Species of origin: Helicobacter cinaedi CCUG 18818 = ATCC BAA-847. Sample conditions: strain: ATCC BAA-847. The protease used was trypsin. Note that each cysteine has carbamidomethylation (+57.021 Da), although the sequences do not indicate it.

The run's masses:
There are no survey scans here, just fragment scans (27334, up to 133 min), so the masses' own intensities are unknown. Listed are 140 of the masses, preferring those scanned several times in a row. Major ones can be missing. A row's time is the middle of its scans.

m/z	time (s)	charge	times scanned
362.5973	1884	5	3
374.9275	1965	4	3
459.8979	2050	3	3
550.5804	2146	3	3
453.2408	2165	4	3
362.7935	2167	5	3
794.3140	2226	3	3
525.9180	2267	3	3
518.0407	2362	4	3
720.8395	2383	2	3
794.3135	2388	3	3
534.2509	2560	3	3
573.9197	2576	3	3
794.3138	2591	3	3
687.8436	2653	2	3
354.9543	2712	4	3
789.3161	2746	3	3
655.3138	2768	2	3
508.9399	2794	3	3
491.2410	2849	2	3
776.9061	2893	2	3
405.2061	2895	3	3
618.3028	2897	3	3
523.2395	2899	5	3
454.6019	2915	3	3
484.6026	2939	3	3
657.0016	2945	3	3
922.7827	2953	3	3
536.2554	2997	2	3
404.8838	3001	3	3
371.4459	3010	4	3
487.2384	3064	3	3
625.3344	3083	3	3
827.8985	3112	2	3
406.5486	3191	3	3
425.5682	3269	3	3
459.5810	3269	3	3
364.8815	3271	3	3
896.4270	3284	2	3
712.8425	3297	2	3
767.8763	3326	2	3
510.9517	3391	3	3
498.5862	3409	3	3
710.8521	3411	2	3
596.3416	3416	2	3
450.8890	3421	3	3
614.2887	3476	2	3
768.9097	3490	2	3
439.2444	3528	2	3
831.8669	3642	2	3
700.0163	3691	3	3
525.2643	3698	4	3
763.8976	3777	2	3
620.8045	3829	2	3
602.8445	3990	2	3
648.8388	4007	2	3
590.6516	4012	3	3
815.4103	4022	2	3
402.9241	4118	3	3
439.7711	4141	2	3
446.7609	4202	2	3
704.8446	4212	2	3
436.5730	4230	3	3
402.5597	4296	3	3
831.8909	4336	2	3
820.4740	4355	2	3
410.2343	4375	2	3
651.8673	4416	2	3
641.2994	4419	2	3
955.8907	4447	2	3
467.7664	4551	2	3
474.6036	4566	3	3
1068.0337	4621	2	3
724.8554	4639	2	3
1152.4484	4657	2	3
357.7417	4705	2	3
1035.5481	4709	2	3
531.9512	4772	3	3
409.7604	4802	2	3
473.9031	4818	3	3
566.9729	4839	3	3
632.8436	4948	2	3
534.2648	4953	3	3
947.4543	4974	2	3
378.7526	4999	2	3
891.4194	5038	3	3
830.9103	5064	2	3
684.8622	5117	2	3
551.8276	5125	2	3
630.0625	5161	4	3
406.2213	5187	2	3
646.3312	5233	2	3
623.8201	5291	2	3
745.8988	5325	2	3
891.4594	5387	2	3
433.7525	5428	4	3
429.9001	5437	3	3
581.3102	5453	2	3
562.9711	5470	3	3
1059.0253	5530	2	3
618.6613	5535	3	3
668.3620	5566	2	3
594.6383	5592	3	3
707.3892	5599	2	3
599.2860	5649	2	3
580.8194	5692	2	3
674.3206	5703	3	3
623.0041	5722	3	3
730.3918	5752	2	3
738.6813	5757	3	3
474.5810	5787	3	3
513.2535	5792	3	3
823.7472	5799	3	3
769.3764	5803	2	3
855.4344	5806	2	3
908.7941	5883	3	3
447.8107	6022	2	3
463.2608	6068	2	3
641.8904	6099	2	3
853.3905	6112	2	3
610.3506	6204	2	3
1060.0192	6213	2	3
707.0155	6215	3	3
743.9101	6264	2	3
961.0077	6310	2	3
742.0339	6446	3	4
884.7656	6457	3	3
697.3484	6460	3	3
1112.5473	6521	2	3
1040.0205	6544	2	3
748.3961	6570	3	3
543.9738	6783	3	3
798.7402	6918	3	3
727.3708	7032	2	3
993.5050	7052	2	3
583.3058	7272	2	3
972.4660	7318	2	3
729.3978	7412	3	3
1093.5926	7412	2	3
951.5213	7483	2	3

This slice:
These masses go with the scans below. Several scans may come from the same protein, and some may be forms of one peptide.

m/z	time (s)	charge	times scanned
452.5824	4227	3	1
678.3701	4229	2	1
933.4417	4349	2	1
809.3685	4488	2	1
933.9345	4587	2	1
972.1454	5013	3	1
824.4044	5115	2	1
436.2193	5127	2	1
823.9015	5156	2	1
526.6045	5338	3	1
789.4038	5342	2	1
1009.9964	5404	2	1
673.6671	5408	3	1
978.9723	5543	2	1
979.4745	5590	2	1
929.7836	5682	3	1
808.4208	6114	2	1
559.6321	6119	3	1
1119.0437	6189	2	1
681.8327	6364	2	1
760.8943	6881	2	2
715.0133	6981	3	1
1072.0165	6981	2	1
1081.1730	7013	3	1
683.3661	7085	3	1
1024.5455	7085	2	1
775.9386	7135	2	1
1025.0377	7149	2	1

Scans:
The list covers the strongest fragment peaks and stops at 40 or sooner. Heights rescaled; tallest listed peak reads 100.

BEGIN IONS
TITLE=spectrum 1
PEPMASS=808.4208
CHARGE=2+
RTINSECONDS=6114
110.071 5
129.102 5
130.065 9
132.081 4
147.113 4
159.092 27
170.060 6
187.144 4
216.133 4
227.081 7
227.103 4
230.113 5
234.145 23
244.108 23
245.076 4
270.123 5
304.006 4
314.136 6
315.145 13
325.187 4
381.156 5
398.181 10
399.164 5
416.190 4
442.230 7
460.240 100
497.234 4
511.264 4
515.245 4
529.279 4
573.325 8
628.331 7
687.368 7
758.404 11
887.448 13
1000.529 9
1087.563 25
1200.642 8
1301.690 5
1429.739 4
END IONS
Fragment annotation: {"y1-H2O": 129.102, "y1": 147.113, "W immonium": 159.092, "y2-H2O": 216.133, "internal PE": 227.103, "internal GAT": 230.113, "y2": 234.145, "b2": 244.108, "internal PES": 314.136, "b3": 315.145, "internal NIP": 325.187, "b4-H2O": 398.181, "b4": 416.190, "y4-H2O": 442.230, "y4": 460.240, "b5-H2O": 511.264, "b5": 529.279, "y5": 573.325, "y6": 687.368, "y7": 758.404, "y8": 887.448, "y9": 1000.529, "y10": 1087.563, "y11": 1200.642, "y12": 1301.690}
Likeliest peptide: WGATLSLEANIPESK
Confidence in the match: 99%
Protein: Ferric receptor (cfrA, A0AAI8MPL0)

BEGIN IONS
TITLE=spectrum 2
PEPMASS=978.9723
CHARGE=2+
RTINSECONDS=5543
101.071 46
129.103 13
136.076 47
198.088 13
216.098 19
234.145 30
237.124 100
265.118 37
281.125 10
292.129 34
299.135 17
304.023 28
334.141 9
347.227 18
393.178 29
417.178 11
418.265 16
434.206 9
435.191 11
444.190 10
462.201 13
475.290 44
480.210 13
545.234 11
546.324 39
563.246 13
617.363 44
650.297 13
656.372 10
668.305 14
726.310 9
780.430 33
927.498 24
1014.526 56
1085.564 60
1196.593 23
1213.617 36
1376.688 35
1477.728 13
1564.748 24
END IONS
Fragment annotation: {"Q immonium": 101.071, "y1-H2O": 129.103, "Y immonium": 136.076, "internal QS-H2O": 198.088, "internal QS": 216.098, "y2": 234.145, "a2": 237.124, "b2": 265.118, "internal YQ": 292.129, "y3": 347.227, "b3": 393.178, "y4": 418.265, "internal QASF": 434.206, "b4-H2O": 462.201, "y5": 475.290, "b4": 480.210, "y6": 546.324, "b5-H2O": 563.246, "y7": 617.363, "b6-H2O": 726.310, "y8": 780.430, "y9": 927.498, "y10": 1014.526, "y11": 1085.564, "y12-NH3": 1196.593, "y12": 1213.617, "y13": 1376.688, "y14": 1477.728, "y15": 1564.748}
Likeliest peptide: TYQSTYQASFYAAGALSK
Confidence in the match: 99%
Protein: Ferric receptor (cfrA, A0AAI8MPL0)

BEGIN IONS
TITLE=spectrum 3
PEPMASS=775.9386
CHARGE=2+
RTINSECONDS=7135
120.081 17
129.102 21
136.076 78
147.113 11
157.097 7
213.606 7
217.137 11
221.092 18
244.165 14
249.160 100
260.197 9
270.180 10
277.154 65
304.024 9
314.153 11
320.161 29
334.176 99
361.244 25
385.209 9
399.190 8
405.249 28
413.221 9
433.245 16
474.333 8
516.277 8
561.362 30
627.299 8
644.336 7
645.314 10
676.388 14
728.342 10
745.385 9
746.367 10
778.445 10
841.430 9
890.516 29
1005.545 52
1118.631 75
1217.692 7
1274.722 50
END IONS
Fragment annotation: {"y1-H2O": 129.102, "Y immonium": 136.076, "y1": 147.113, "internal GV": 157.097, "internal YG": 221.092, "a2": 249.160, "y2": 260.197, "internal GVL": 270.180, "b2": 277.154, "internal YGV": 320.161, "b3": 334.176, "y3": 361.244, "internal GVLD": 385.209, "a4": 405.249, "b4": 433.245, "y4": 474.333, "y5": 561.362, "y6": 676.388, "y8": 890.516, "y9": 1005.545, "y10": 1118.631, "y11": 1217.692, "y12": 1274.722}
Likeliest peptide: IYGVLDITDSLTLK
Confidence in the match: 99%
Protein: Ferric receptor (cfrA, A0AAI8MPL0)

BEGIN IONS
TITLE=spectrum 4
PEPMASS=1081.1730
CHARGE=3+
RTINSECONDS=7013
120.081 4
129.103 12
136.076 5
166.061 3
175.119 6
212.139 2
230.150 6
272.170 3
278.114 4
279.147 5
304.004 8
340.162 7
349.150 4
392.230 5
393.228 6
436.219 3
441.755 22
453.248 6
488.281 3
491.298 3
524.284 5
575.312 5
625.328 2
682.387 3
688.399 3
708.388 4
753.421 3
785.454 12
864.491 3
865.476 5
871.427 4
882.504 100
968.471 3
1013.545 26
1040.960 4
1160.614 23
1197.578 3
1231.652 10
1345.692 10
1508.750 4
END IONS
Fragment annotation: {"F immonium": 120.081, "Y immonium": 136.076, "y1": 175.119, "b2-H2O": 212.139, "b2": 230.150, "internal YN": 278.114, "internal PGGQ": 340.162, "internal YNA": 349.150, "y7(2+)": 393.228, "y8(2+)": 441.755, "internal PGGQI": 453.248, "y4": 488.281, "internal PGGQIA": 524.284, "y5": 575.312, "b7": 682.387, "y6": 688.399, "b8": 753.421, "y7": 785.454, "y8-H2O": 864.491, "y8-NH3": 865.476, "y8": 882.504, "y9": 1013.545, "b20(2+)": 1040.960, "y10": 1160.614, "b12": 1197.578, "y11": 1231.652, "y12": 1345.692, "y13": 1508.750}
Likeliest peptide: TKPGGQIATNNN(+0.98)GMESMYNAFMPPLSAIER picked at isotope +1
Confidence in the match: 70%
Alternative assignments: TKPGGQIATN(+0.98)NNGMESMYNAFMPPLSAIER picked at isotope +1 - 10%; TKPGGQIATNN(+0.98)NGMESMYNAFMPPLSAIER picked at isotope +1 - 10%
Protein: Ferric receptor (cfrA, A0AAI8MPL0)

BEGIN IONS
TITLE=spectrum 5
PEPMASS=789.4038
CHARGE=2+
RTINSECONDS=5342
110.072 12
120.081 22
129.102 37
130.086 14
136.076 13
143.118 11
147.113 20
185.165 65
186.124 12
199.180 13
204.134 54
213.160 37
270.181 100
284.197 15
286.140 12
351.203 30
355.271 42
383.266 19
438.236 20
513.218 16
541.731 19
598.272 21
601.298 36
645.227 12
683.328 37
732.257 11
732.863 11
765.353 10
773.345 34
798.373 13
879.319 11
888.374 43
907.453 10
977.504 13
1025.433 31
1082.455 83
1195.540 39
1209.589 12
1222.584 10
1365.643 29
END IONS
Fragment annotation: {"H immonium": 110.072, "F immonium": 120.081, "y1-H2O": 129.102, "y1-NH3": 130.086, "Y immonium": 136.076, "y1": 147.113, "a2": 185.165, "y2-H2O": 186.124, "y2": 204.134, "b2": 213.160, "b3": 270.181, "internal GLL": 284.197, "y3": 351.203, "a4": 355.271, "b4": 383.266, "y4": 438.236, "y9(2+)": 513.218, "y10(2+)": 541.731, "y11(2+)": 598.272, "y5": 601.298, "y13(2+)": 683.328, "y14(2+)": 732.863, "y7": 773.345, "y8": 888.374, "b10": 977.504, "y9": 1025.433, "y10": 1082.455, "y11": 1195.540, "b12-H2O": 1209.589, "y13": 1365.643}
Likeliest peptide: LVGLLGHDGDYSFGK
Confidence in the match: 99%
Protein: Ferric receptor (cfrA, A0AAI8MPL0)

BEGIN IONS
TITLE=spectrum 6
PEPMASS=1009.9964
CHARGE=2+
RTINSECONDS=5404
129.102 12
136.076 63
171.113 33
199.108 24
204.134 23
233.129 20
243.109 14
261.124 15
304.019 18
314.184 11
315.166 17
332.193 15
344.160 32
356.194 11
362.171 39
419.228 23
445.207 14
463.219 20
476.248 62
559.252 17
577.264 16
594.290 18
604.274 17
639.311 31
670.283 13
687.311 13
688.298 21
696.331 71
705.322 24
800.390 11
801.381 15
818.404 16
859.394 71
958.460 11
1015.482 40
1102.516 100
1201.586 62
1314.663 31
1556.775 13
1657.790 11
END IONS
Fragment annotation: {"y1-H2O": 129.102, "Y immonium": 136.076, "a2": 171.113, "b2": 199.108, "y2": 204.134, "internal PY-CO": 233.129, "internal NQ": 243.109, "internal PY": 261.124, "y3-H2O": 314.184, "y3-NH3": 315.166, "y3": 332.193, "b3-H2O": 344.160, "internal NQL": 356.194, "b3": 362.171, "y4": 419.228, "b4-H2O": 445.207, "b4": 463.219, "y5": 476.248, "b5-H2O": 559.252, "b5": 577.264, "internal PYTNQ": 604.274, "y6": 639.311, "b6-H2O": 687.311, "b6-NH3": 688.298, "y7": 696.331, "b6": 705.322, "b7-H2O": 800.390, "b7-NH3": 801.381, "b7": 818.404, "y8": 859.394, "y9": 958.460, "y10": 1015.482, "y11": 1102.516, "y12": 1201.586, "y13": 1314.663, "y15": 1556.775}
Likeliest peptide: TPYTNQLVSGVYGYGSQGK
Confidence in the match: 99%
Protein: Ferric receptor (cfrA, A0AAI8MPL0)

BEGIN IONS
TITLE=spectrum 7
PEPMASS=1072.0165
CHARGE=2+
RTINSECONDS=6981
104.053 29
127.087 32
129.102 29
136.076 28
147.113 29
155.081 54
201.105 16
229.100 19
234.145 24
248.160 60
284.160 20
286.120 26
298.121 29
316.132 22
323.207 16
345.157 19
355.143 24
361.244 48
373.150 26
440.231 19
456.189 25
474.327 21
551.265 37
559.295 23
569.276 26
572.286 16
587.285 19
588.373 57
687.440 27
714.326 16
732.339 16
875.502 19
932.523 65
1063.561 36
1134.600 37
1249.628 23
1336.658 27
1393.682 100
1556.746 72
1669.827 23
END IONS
Fragment annotation: {"M immonium": 104.053, "a2": 127.087, "y1-H2O": 129.102, "Y immonium": 136.076, "y1": 147.113, "b2": 155.081, "internal PM-CO": 201.105, "internal PM": 229.100, "y2": 248.160, "b3": 286.120, "internal PMS-H2O": 298.121, "internal PMS": 316.132, "a4": 345.157, "b4-H2O": 355.143, "y3": 361.244, "b4": 373.150, "b5-H2O": 456.189, "y4": 474.327, "y11-NH3(2+)": 559.295, "b6-H2O": 569.276, "b6": 587.285, "y5": 588.373, "y6": 687.440, "b7-H2O": 732.339, "y8": 875.502, "y9": 932.523, "y10": 1063.561, "y11": 1134.600, "y12": 1249.628, "y13": 1336.658, "y14": 1393.682, "y15": 1556.746, "y16": 1669.827}
Likeliest peptide: GPMSTLYGSDAMGGMVNIITK
Confidence in the match: 99%
Protein: Ferric receptor (cfrA, A0AAI8MPL0)

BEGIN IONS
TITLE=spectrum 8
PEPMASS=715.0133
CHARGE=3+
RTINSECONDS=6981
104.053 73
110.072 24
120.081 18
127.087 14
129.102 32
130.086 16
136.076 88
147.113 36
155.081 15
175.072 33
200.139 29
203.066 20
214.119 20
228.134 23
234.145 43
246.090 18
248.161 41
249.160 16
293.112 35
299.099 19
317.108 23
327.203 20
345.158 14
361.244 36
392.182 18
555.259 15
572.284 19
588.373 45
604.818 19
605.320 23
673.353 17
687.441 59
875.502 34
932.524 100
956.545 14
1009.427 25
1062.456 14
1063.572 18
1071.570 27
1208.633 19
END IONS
The same neutral mass as scan 7, at another charge and at about the same time. Shared peaks include scan 7's y1, y2, y3, y5, y6, y8, y9 and y10.
Fragment annotation: {"M immonium": 104.053, "a2": 127.087, "y1-H2O": 129.102, "y1-NH3": 130.086, "Y immonium": 136.076, "y1": 147.113, "b2": 155.081, "internal SD-CO": 175.072, "internal NI-CO": 200.139, "internal SD": 203.066, "internal VN": 214.119, "internal NI": 228.134, "internal MGG": 246.090, "y2": 248.161, "internal VNI": 327.203, "internal MVN": 345.158, "y3": 361.244, "y5": 588.373, "y6": 687.441, "y8": 875.502, "y9": 932.524, "b10": 1009.427, "b11-H2O": 1062.456, "y10": 1063.572}
Likeliest peptide: GPMSTLYGSDAMGGMVNIITK
Confidence in the match: 99%
Protein: Ferric receptor (cfrA, A0AAI8MPL0)

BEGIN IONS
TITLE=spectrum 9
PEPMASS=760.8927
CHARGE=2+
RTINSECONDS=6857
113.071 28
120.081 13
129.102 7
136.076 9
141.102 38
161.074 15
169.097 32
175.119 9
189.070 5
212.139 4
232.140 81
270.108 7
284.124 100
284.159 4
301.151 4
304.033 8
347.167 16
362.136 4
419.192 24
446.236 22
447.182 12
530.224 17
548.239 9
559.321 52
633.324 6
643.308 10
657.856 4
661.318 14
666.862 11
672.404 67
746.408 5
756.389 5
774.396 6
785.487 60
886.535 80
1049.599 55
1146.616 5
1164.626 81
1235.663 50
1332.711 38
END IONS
Fragment annotation: {"Y immonium": 136.076, "internal PA-CO": 141.102, "a2": 161.074, "internal PA": 169.097, "y1": 175.119, "b2": 189.070, "y2": 232.140, "internal PAD": 284.124, "y3": 347.167, "y4": 446.236, "internal PADYT": 548.239, "y5": 559.321, "y12-H2O(2+)": 657.856, "internal PADYTL": 661.318, "y12(2+)": 666.862, "y6": 672.404, "y7": 785.487, "y8": 886.535, "y9": 1049.599, "y10-H2O": 1146.616, "y10": 1164.626, "y11": 1235.663, "y12": 1332.711}
Likeliest peptide: GMPADYTLLLVDGR
Confidence in the match: 99%
Protein: Ferric receptor (cfrA, A0AAI8MPL0)

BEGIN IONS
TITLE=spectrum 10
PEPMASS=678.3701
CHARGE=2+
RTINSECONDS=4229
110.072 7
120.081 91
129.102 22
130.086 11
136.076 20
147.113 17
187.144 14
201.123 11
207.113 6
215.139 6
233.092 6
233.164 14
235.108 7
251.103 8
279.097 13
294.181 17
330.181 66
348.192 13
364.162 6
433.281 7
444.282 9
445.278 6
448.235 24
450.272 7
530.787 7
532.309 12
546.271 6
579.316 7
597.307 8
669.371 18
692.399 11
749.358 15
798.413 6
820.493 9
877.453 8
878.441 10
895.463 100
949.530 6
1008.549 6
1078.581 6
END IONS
Fragment annotation: {"H immonium": 110.072, "F immonium": 120.081, "y1-H2O": 129.102, "y1-NH3": 130.086, "y1": 147.113, "b2": 201.123, "internal SF-CO": 207.113, "internal SF": 235.108, "b3-H2O": 330.181, "b3": 348.192, "internal PEH": 364.162, "y4": 445.278, "y8(2+)": 448.235, "y5": 532.309, "y6": 669.371, "y7": 798.413, "y8-H2O": 877.453, "y8-NH3": 878.441, "y8": 895.463, "y9": 1008.549}
Likeliest peptide: LSFIPEHSLNAK
Confidence in the match: 99%
Protein: Ferric receptor (cfrA, A0AAI8MPL0)
Probably co-isolated: YDEEKLEGVFK [z=2] - b2 279.097, y2 294.181, y4 450.272, y5 579.316, y6 692.399, y7 820.493, y8 949.530, y9 1078.581

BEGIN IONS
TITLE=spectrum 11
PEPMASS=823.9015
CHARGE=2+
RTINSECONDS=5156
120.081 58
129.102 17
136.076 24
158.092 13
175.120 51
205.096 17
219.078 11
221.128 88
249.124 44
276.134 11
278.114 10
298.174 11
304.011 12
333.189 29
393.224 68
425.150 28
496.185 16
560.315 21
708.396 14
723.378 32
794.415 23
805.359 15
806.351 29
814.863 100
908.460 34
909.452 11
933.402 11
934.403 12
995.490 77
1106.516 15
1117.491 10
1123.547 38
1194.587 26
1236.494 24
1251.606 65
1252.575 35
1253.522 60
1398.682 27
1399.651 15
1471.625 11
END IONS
Fragment annotation: {"F immonium": 120.081, "Y immonium": 136.076, "y1-NH3": 158.092, "y1": 175.120, "internal FG": 205.096, "a2": 221.128, "b2": 249.124, "internal FGA": 276.134, "internal YN": 278.114, "y3": 333.189, "y5": 560.315, "y6": 723.378, "y7": 794.415, "y8": 908.460, "y9": 995.490, "y10-NH3": 1106.516, "y10": 1123.547, "y11": 1194.587, "y12": 1251.606, "y13": 1398.682}
Likeliest peptide: TFFGAQSNAYNIGTR
Confidence in the match: 99%
Protein: Ferric receptor (cfrA, A0AAI8MPL0)

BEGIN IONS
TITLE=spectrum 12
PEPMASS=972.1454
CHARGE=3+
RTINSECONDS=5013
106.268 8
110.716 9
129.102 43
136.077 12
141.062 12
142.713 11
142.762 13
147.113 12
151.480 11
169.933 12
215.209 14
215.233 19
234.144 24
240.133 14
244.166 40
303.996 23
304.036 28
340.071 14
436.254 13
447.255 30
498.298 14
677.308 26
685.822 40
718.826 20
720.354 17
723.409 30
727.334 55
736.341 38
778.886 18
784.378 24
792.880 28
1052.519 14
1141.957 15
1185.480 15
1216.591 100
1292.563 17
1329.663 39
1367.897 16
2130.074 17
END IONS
Fragment annotation: {"y1-H2O": 129.102, "Y immonium": 136.077, "y1": 147.113, "y2": 234.144, "b2-NH3": 240.133, "y4": 447.255, "b13-NH3(2+)": 677.308, "b13(2+)": 685.822, "y6": 723.409, "b14-H2O(2+)": 727.334, "b14(2+)": 736.341, "b15-NH3(2+)": 784.378, "b15(2+)": 792.880, "y11": 1216.591, "y12": 1329.663}
Likeliest peptide: KQQVGSHTTSSNDTLIGGYTDYLNVSK picked at isotope +1
Confidence in the match: 90%
Protein: Ferric receptor (cfrA, A0AAI8MPL0)

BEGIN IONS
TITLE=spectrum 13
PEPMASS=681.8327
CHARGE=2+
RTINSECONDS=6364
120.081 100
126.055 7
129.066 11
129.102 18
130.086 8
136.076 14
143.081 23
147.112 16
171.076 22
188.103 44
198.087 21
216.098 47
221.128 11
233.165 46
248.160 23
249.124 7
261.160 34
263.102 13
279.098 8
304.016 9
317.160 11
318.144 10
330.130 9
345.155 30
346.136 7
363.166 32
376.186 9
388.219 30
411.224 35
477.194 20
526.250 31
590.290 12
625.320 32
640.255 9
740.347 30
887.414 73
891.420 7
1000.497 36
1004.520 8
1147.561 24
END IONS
Fragment annotation: {"F immonium": 120.081, "y1-H2O": 129.102, "y1-NH3": 130.086, "Y immonium": 136.076, "y1": 147.112, "a2": 188.103, "b2-H2O": 198.087, "b2": 216.098, "internal TF-CO": 221.128, "internal FI-CO": 233.165, "y2": 248.160, "internal TF": 249.124, "internal FI": 261.160, "internal FD": 263.102, "internal DY": 279.098, "internal DVD": 330.130, "b3-H2O": 345.155, "b3-NH3": 346.136, "b3": 363.166, "internal IFD": 376.186, "y3": 411.224, "y4": 526.250, "y5": 625.320, "y6": 740.347, "y7": 887.414, "y8": 1000.497, "y9": 1147.561}
Likeliest peptide: NTFIFDVDYTK
Confidence in the match: 99%
Protein: Ferric receptor (cfrA, A0AAI8MPL0)

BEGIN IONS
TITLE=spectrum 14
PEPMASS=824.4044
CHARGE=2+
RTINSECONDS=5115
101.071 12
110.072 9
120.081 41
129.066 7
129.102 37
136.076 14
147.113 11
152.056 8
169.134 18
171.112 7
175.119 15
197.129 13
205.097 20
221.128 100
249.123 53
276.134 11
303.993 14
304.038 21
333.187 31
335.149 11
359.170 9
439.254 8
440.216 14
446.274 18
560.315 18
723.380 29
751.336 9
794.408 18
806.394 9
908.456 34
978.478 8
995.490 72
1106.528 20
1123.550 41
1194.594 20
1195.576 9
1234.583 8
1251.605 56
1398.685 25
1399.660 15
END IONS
Fragment annotation: {"Q immonium": 101.071, "F immonium": 120.081, "internal GA": 129.066, "Y immonium": 136.076, "internal IG": 171.112, "y1": 175.119, "internal FG": 205.097, "a2": 221.128, "b2": 249.123, "internal FGA": 276.134, "y3": 333.187, "y4": 446.274, "y5": 560.315, "y6": 723.380, "y7": 794.408, "y8": 908.456, "y9-NH3": 978.478, "y9": 995.490, "y10-NH3": 1106.528, "y10": 1123.550, "y11": 1194.594, "y12-NH3": 1234.583, "y12": 1251.605, "y13": 1398.685}
Likeliest peptide: TFFGAQSNAYNIGTR picked at isotope +1
Confidence in the match: 99%
Protein: Ferric receptor (cfrA, A0AAI8MPL0)

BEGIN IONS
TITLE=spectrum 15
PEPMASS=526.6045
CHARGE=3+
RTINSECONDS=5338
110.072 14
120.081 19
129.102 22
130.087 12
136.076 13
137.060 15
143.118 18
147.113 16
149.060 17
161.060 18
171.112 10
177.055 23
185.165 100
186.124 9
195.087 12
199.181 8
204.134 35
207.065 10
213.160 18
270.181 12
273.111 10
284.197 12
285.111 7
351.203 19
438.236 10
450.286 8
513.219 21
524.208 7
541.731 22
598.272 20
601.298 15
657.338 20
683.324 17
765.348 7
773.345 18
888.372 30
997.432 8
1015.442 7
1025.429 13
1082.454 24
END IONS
Same neutral mass as scan 5, at another charge and at about the same time. Shared peaks include that scan's y7, y8, y9, y9(2+), y10, y10(2+), y11(2+) and y13(2+).
Fragment annotation: {"H immonium": 110.072, "F immonium": 120.081, "y1-H2O": 129.102, "y1-NH3": 130.087, "Y immonium": 136.076, "internal GL-CO": 143.118, "y1": 147.113, "internal GL": 171.112, "a2": 185.165, "y2-H2O": 186.124, "internal GH": 195.087, "y2": 204.134, "b2": 213.160, "b3": 270.181, "internal GLL": 284.197, "y3": 351.203, "y4": 438.236, "y9(2+)": 513.219, "y10(2+)": 541.731, "y11(2+)": 598.272, "y5": 601.298, "y13(2+)": 683.324, "y7": 773.345, "y8": 888.372, "y9": 1025.429, "y10": 1082.454}
Likeliest peptide: LVGLLGHDGDYSFGK
Confidence in the match: 99%
Protein: Ferric receptor (cfrA, A0AAI8MPL0)

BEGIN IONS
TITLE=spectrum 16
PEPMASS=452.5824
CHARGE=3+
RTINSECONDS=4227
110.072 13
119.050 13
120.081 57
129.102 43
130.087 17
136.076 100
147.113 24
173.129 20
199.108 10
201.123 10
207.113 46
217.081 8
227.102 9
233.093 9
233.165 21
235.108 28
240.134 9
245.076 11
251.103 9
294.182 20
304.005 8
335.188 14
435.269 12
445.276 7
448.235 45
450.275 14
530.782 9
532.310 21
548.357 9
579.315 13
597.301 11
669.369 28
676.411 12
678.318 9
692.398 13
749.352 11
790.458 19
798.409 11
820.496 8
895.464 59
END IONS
The same neutral mass as scan 10, in a different charge state and at about the same time. The peaks in common include scan 10's b2, y1, y4, y5, y6, y7, y8 and y8(2+).
Fragment annotation: {"H immonium": 110.072, "F immonium": 120.081, "y1-H2O": 129.102, "y1-NH3": 130.087, "y1": 147.113, "a2": 173.129, "internal PE-CO": 199.108, "b2": 201.123, "internal SF-CO": 207.113, "internal PE": 227.102, "internal SF": 235.108, "y6(2+)": 335.188, "y4": 445.276, "y8(2+)": 448.235, "y5": 532.310, "y6": 669.369, "internal PEHSLN": 678.318, "y7": 798.409, "y8": 895.464}
Likeliest peptide: LSFIPEHSLNAK
Confidence in the match: 99%
Protein: Ferric receptor (cfrA, A0AAI8MPL0)
Probably co-isolated: YDEEKLEGVFK [z=3] - y2 294.182, y4 450.275, y5 579.315, y6 692.398, y7 820.496

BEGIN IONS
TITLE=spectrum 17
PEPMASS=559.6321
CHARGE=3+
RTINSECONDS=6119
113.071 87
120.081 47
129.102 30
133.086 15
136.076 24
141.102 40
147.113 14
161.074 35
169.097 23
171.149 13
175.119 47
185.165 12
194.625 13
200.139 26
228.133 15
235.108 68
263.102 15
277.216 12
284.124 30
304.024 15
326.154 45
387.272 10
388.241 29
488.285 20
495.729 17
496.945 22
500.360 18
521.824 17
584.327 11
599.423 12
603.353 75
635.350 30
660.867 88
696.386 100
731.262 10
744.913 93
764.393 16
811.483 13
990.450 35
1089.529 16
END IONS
Compared with scan 9, this peptide measures about 156.10 Da heavier. The peaks in common include scan 9's y1. Moved by the same mass, divided by the ion's charge: that scan's y2 to 388.241 (y3 here), y12(2+) to 744.913 (y13(2+) here).
Fragment annotation: {"Y immonium": 136.076, "internal PA-CO": 141.102, "a2": 161.074, "internal PA": 169.097, "y1": 175.119, "y3(2+)": 194.625, "internal PAD": 284.124, "y3": 388.241, "y13(3+)": 496.945, "y9(2+)": 521.824, "y5-H2O": 584.327, "y10(2+)": 603.353, "y11(2+)": 660.867, "y12(2+)": 696.386, "y13(2+)": 744.913, "y7-NH3": 811.483}
Likeliest peptide: GMPADYTLLLVDGRR
Confidence in the match: 99%
Protein: Ferric receptor (cfrA, A0AAI8MPL0)

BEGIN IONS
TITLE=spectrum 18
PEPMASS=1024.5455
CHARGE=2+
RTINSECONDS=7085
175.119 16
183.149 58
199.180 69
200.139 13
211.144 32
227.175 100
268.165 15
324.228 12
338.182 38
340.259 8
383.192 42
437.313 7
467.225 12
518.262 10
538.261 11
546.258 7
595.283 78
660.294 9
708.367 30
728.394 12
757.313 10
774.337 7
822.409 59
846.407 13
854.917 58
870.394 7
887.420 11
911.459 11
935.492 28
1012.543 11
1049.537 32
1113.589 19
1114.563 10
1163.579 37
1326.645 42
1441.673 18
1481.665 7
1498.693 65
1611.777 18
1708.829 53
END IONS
Fragment annotation: {"y1": 175.119, "internal LP-CO": 183.149, "a2": 199.180, "internal LP": 211.144, "b2": 227.175, "internal PLG": 268.165, "internal LLP": 324.228, "y2": 338.182, "b3": 340.259, "internal PLGD": 383.192, "b4": 437.313, "y3": 467.225, "y4": 538.261, "internal PLGDY": 546.258, "y5": 595.283, "internal PLGDYN": 660.294, "y6": 708.367, "y7": 822.409, "y15-NH3(2+)": 846.407, "y15(2+)": 854.917, "y16(2+)": 911.459, "y8": 935.492, "y9": 1049.537, "b10": 1113.589, "y10": 1163.579, "y11": 1326.645, "y12": 1441.673, "y13-NH3": 1481.665, "y13": 1498.693, "y14": 1611.777, "y15": 1708.829}
Likeliest peptide: LLLPLGDYNNLNIGAEYR
Confidence in the match: 99%
Protein: Ferric receptor (cfrA, A0AAI8MPL0)

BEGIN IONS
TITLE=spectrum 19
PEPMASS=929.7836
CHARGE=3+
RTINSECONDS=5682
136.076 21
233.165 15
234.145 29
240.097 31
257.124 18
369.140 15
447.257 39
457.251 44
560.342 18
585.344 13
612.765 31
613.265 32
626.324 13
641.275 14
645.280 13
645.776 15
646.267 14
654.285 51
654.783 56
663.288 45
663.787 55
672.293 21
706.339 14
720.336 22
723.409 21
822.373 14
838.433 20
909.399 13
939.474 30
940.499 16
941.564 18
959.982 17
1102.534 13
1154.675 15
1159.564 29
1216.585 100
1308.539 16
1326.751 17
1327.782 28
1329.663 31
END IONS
Fragment annotation: {"Y immonium": 136.076, "y2": 234.145, "b2-NH3": 240.097, "b2": 257.124, "y4": 447.257, "y5": 560.342, "b12-H2O(2+)": 612.765, "b12-NH3(2+)": 613.265, "b13-H2O(2+)": 663.288, "b13-NH3(2+)": 663.787, "b13(2+)": 672.293, "b7-H2O": 720.336, "y6": 723.409, "b8-NH3": 822.373, "y7": 838.433, "b9-NH3": 909.399, "y8": 939.474, "y9": 1102.534, "y10": 1159.564, "y11": 1216.585, "y12": 1329.663}
Likeliest peptide: QQVGSHTTSSNDTLIGGYTDYLNVSK picked at isotope +2
Confidence in the match: 90%
Protein: Ferric receptor (cfrA, A0AAI8MPL0)

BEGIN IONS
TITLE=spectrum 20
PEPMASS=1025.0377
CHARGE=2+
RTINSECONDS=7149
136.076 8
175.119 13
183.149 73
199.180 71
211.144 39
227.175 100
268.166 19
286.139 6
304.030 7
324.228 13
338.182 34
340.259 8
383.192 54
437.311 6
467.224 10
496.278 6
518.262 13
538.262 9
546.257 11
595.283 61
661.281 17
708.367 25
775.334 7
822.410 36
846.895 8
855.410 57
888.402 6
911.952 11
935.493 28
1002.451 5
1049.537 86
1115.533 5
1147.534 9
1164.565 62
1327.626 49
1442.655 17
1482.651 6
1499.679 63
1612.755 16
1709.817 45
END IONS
Compared with scan 18, this peptide measures about 0.98 Da heavier. Recurring here: scan 18's y2, y3, y4, y5, y6, y7, y8 and y9. Moved by the same mass: scan 18's y10 to 1164.565, y11 to 1327.626, y12 to 1442.655, y13 to 1499.679, y14 to 1612.755.
Fragment annotation: {"Y immonium": 136.076, "y1": 175.119, "internal LP-CO": 183.149, "a2": 199.180, "internal LP": 211.144, "b2": 227.175, "internal PLG": 268.166, "internal LGD": 286.139, "internal LLP": 324.228, "y2": 338.182, "b3": 340.259, "internal PLGD": 383.192, "b4": 437.311, "y3": 467.224, "y4": 538.262, "internal PLGDY": 546.257, "y5": 595.283, "internal PLGDYN(+0.98)": 661.281, "y6": 708.367, "y7": 822.410, "y15-NH3(2+)": 846.895, "y15(2+)": 855.410, "y16(2+)": 911.952, "y8": 935.493, "y9": 1049.537, "y10-NH3": 1147.534, "y10": 1164.565, "y11": 1327.626, "y12": 1442.655, "y13-NH3": 1482.651, "y13": 1499.679, "y14": 1612.755, "y15": 1709.817}
Likeliest peptide: LLLPLGDYN(+0.98)NLNIGAEYR
Confidence in the match: 98%
Protein: Ferric receptor (cfrA, A0AAI8MPL0)

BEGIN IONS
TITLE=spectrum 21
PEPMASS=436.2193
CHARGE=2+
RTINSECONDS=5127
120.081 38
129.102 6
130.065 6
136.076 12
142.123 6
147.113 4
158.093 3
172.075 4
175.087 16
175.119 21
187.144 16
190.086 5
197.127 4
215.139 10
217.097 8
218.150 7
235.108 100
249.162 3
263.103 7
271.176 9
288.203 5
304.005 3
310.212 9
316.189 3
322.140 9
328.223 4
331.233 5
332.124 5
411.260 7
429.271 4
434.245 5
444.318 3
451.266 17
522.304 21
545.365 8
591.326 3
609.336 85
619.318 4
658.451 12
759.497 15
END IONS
Fragment annotation: {"F immonium": 120.081, "Y immonium": 136.076, "y1-NH3": 158.093, "y1": 175.119, "a2": 235.108, "b2": 263.103, "y2-NH3": 271.176, "y2": 288.203, "a3": 322.140, "b3-H2O": 332.124, "y3": 451.266, "y4": 522.304, "y5-H2O": 591.326, "y5": 609.336}
Likeliest peptide: DFSAYLR
Confidence in the match: 99%
Protein: Ferric receptor (cfrA, A0AAI8MPL0)
Probably co-isolated: ITLTLIAK [z=2] - y1 147.113, b2 215.139, y2 218.150, b3 328.223, y3 331.233, b4 429.271, y4 444.318, y5 545.365, y6 658.451, y7 759.497

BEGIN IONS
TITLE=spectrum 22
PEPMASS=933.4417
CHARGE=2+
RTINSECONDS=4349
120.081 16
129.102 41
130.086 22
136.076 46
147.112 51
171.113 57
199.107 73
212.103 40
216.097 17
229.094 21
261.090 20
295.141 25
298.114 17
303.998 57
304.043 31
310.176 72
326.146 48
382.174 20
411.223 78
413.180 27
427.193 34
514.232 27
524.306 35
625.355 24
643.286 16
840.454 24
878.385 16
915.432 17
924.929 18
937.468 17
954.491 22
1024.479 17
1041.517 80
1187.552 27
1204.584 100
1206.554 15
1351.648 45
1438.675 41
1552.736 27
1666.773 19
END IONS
Fragment annotation: {"F immonium": 120.081, "y1-H2O": 129.102, "y1-NH3": 130.086, "Y immonium": 136.076, "y1": 147.112, "a2": 171.113, "b2": 199.107, "internal PN": 212.103, "internal NT": 216.097, "internal NN": 229.094, "b3-H2O": 295.141, "y2": 310.176, "internal PNN": 326.146, "y3": 411.223, "internal PNNS": 413.180, "b4": 427.193, "b5": 514.232, "y4": 524.306, "y5": 625.355, "b6-H2O": 643.286, "y7": 840.454, "y8-NH3": 937.468, "y8": 954.491, "y9-NH3": 1024.479, "y9": 1041.517, "y10-NH3": 1187.552, "y10": 1204.584, "y11": 1351.648, "y12": 1438.675, "y13": 1552.736, "y14": 1666.773}
Likeliest peptide: TPNNSFYSNTNTLTYK picked at isotope +1
Confidence in the match: 99%
Protein: Ferric receptor (cfrA, A0AAI8MPL0)

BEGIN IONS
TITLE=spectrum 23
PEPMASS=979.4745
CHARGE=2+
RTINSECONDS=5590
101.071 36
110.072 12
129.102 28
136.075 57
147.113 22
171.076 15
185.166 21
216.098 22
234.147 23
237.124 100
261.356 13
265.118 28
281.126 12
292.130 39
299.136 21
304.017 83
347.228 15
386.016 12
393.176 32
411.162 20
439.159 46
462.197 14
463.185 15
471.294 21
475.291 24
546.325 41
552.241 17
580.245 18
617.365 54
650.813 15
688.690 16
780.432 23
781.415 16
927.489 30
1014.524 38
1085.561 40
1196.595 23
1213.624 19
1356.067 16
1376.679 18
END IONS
Fragment annotation: {"Q immonium": 101.071, "y1-H2O": 129.102, "Y immonium": 136.075, "y1": 147.113, "internal QS": 216.098, "y2": 234.147, "a2": 237.124, "b2": 265.118, "internal YQ": 292.130, "y3": 347.228, "b3": 393.176, "b4-H2O": 462.197, "b4-NH3": 463.185, "y5": 475.291, "y6": 546.325, "y7": 617.365, "y8": 780.432, "y9": 927.489, "y10": 1014.524, "y11": 1085.561, "y12-NH3": 1196.595, "y12": 1213.624, "y13": 1376.679}
Likeliest peptide: TYQSTYQASFYAAGALSK picked at isotope +1
Confidence in the match: 99%
Protein: Ferric receptor (cfrA, A0AAI8MPL0)

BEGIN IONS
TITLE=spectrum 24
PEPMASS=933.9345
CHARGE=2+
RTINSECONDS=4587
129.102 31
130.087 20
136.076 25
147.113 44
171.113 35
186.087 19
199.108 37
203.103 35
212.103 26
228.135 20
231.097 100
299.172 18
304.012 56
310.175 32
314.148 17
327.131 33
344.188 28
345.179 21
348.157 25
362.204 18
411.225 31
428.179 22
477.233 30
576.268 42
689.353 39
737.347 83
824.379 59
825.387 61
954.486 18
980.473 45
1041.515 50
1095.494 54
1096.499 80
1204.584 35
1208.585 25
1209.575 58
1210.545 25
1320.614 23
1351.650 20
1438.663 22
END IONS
Fragment annotation: {"y1-H2O": 129.102, "y1-NH3": 130.087, "Y immonium": 136.076, "y1": 147.113, "a2": 171.113, "b2": 199.108, "y2": 310.175, "internal PNN(+0.98)": 327.131, "y3": 411.225, "b4": 428.179, "y14-H2O(2+)": 825.387, "y8": 954.486, "y9": 1041.515, "y10": 1204.584, "y11": 1351.650, "y12": 1438.663}
Likeliest peptide: TPNN(+0.98)SFYSNTNTLTYK picked at isotope +1
Confidence in the match: 55%
Alternative assignments: TPN(+0.98)NSFYSNTNTLTYK picked at isotope +1 - 30%
Protein: Ferric receptor (cfrA, A0AAI8MPL0)

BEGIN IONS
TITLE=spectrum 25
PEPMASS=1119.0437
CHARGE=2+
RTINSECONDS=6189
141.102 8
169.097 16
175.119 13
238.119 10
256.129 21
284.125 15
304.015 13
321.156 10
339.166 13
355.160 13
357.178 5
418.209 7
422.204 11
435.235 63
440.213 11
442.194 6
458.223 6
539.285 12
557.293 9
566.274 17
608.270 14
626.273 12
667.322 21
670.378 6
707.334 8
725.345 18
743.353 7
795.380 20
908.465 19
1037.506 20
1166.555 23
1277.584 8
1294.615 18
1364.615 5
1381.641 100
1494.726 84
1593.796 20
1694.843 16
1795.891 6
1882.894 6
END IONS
Fragment annotation: {"internal AP-CO": 141.102, "internal AP": 169.097, "y1": 175.119, "a3": 256.129, "b3": 284.125, "y2-NH3": 321.156, "b4": 355.160, "internal PAST": 357.178, "y3-NH3": 418.209, "y3": 435.235, "b5": 442.194, "internal ISQE": 458.223, "internal PASTTV": 557.293, "y4": 566.274, "b7-H2O": 626.273, "y5": 667.322, "b8-H2O": 725.345, "b8": 743.353, "y6": 795.380, "y7": 908.465, "y8": 1037.506, "y9": 1166.555, "y10-NH3": 1277.584, "y10": 1294.615, "y11-NH3": 1364.615, "y11": 1381.641, "y12": 1494.726, "y13": 1593.796, "y14": 1694.843, "y15": 1795.891}
Likeliest peptide: DAPASTTVISQEELQTMPYR
Confidence in the match: 99%
Protein: Ferric receptor (cfrA, A0AAI8MPL0)

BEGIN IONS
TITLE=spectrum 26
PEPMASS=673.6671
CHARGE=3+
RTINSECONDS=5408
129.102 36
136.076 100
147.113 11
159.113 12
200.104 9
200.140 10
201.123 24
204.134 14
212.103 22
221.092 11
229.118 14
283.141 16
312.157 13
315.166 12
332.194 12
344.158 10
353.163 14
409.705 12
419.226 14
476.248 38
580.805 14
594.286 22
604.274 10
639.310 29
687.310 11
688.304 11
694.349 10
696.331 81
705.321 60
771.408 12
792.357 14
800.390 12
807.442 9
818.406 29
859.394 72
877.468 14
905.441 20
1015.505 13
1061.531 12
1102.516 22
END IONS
The same neutral mass as scan 6, in a different charge state and at about the same time. The peaks in common include that scan's y2, y3, y4, y5, y6, y7, y8 and y11.
Fragment annotation: {"y1-H2O": 129.102, "Y immonium": 136.076, "y1": 147.113, "y2": 204.134, "internal YG": 221.092, "y3-NH3": 315.166, "y3": 332.194, "b3-H2O": 344.158, "y4": 419.226, "y5": 476.248, "internal PYTNQ": 604.274, "y6": 639.310, "b6-H2O": 687.310, "y7": 696.331, "b6": 705.321, "b7-H2O": 800.390, "b7": 818.406, "y8": 859.394, "b10": 1061.531, "y11": 1102.516}
Likeliest peptide: TPYTNQLVSGVYGYGSQGK
Confidence in the match: 99%
Protein: Ferric receptor (cfrA, A0AAI8MPL0)

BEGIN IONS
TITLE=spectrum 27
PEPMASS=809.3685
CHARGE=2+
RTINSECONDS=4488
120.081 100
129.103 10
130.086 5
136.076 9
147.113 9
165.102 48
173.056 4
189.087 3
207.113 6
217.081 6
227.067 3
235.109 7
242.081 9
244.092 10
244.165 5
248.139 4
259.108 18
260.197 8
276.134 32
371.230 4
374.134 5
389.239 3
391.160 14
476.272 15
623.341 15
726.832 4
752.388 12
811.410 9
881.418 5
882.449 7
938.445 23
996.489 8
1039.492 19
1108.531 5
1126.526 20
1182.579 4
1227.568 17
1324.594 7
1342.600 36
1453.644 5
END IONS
Fragment annotation: {"Y immonium": 136.076, "b3-NH3": 242.081, "b3": 259.108, "y8": 996.489}
Likeliest peptide: NGSSSSTPVYANNYR picked at isotope +1
Confidence in the match: 25%
Alternative assignments: N(+0.98)GSSSSTPVYANNYR - 10%; something else - 65%
Protein: Ferric receptor (cfrA, A0AAI8MPL0), if the peptide is right

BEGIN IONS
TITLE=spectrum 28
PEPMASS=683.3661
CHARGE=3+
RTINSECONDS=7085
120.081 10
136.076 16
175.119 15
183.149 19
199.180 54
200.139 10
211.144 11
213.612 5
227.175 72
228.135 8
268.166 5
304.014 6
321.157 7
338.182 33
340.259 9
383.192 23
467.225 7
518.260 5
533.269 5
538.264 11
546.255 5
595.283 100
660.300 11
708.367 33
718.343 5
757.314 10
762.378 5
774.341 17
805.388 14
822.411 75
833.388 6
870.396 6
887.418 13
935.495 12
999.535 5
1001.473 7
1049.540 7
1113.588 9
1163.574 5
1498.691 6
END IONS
Same neutral mass as scan 18, in a different charge state and at about the same time. Shared peaks include scan 18's y4, y5, y6, y7, y8, y9, y10 and y13.
Fragment annotation: {"Y immonium": 136.076, "y1": 175.119, "internal LP-CO": 183.149, "a2": 199.180, "internal NL-CO": 200.139, "internal LP": 211.144, "b2": 227.175, "internal NL": 228.135, "internal PLG": 268.166, "y2-NH3": 321.157, "y2": 338.182, "b3": 340.259, "internal PLGD": 383.192, "y3": 467.225, "y4": 538.264, "internal PLGDY": 546.255, "y5": 595.283, "internal PLGDYN": 660.300, "y6": 708.367, "y7-NH3": 805.388, "y7": 822.411, "y8": 935.495, "y9": 1049.540, "b10": 1113.588, "y10": 1163.574, "y13": 1498.691}
Likeliest peptide: LLLPLGDYNNLNIGAEYR
Confidence in the match: 99%
Protein: Ferric receptor (cfrA, A0AAI8MPL0)

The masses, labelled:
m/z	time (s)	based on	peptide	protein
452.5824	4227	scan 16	LSFIPEHSLNAK	cfrA
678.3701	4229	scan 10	LSFIPEHSLNAK	cfrA
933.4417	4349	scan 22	TPNNSFYSNTNTLTYK picked at isotope +1	cfrA
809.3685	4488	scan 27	NGSSSSTPVYANNYR picked at isotope +1 (only a guess)	cfrA, if the peptide is right
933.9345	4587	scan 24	TPNN(+0.98)SFYSNTNTLTYK picked at isotope +1 (uncertain)	cfrA
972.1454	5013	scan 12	KQQVGSHTTSSNDTLIGGYTDYLNVSK picked at isotope +1	cfrA
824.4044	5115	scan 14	TFFGAQSNAYNIGTR picked at isotope +1	cfrA
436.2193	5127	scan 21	DFSAYLR	cfrA
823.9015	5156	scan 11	TFFGAQSNAYNIGTR	cfrA
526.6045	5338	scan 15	LVGLLGHDGDYSFGK	cfrA
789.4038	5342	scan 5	LVGLLGHDGDYSFGK	cfrA
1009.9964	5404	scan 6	TPYTNQLVSGVYGYGSQGK	cfrA
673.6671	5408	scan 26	TPYTNQLVSGVYGYGSQGK	cfrA
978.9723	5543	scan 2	TYQSTYQASFYAAGALSK	cfrA
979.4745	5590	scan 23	TYQSTYQASFYAAGALSK picked at isotope +1	cfrA
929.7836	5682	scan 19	QQVGSHTTSSNDTLIGGYTDYLNVSK picked at isotope +2	cfrA
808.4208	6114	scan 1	WGATLSLEANIPESK	cfrA
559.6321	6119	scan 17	GMPADYTLLLVDGRR	cfrA
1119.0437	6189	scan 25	DAPASTTVISQEELQTMPYR	cfrA
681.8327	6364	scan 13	NTFIFDVDYTK	cfrA
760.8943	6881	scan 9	GMPADYTLLLVDGR	cfrA
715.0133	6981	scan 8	GPMSTLYGSDAMGGMVNIITK	cfrA
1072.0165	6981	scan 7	GPMSTLYGSDAMGGMVNIITK	cfrA
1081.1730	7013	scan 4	TKPGGQIATNNN(+0.98)GMESMYNAFMPPLSAIER picked at isotope +1 (uncertain)	cfrA
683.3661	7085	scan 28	LLLPLGDYNNLNIGAEYR	cfrA
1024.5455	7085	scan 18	LLLPLGDYNNLNIGAEYR	cfrA
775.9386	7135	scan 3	IYGVLDITDSLTLK	cfrA
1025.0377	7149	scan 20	LLLPLGDYN(+0.98)NLNIGAEYR	cfrA

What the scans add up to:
- Scans 1, 2, 3, 4, 5, 6, 7, 8, 9, 10, 11, 12, 13, 14, 15, 16, 17, 18, 19, 20, 21, 22, 23, 24, 25, 26 and 28: 18 peptides of Ferric receptor (cfrA, A0AAI8MPL0). These scans cover residues 77-96, 126-170, 176-196, 202-234, 264-278, 287-297, 304-345, 389-406, 461-474, 483-501, 617-628, 635-641 and 648-663 of its 740 residues. Scan 27 may belong here too.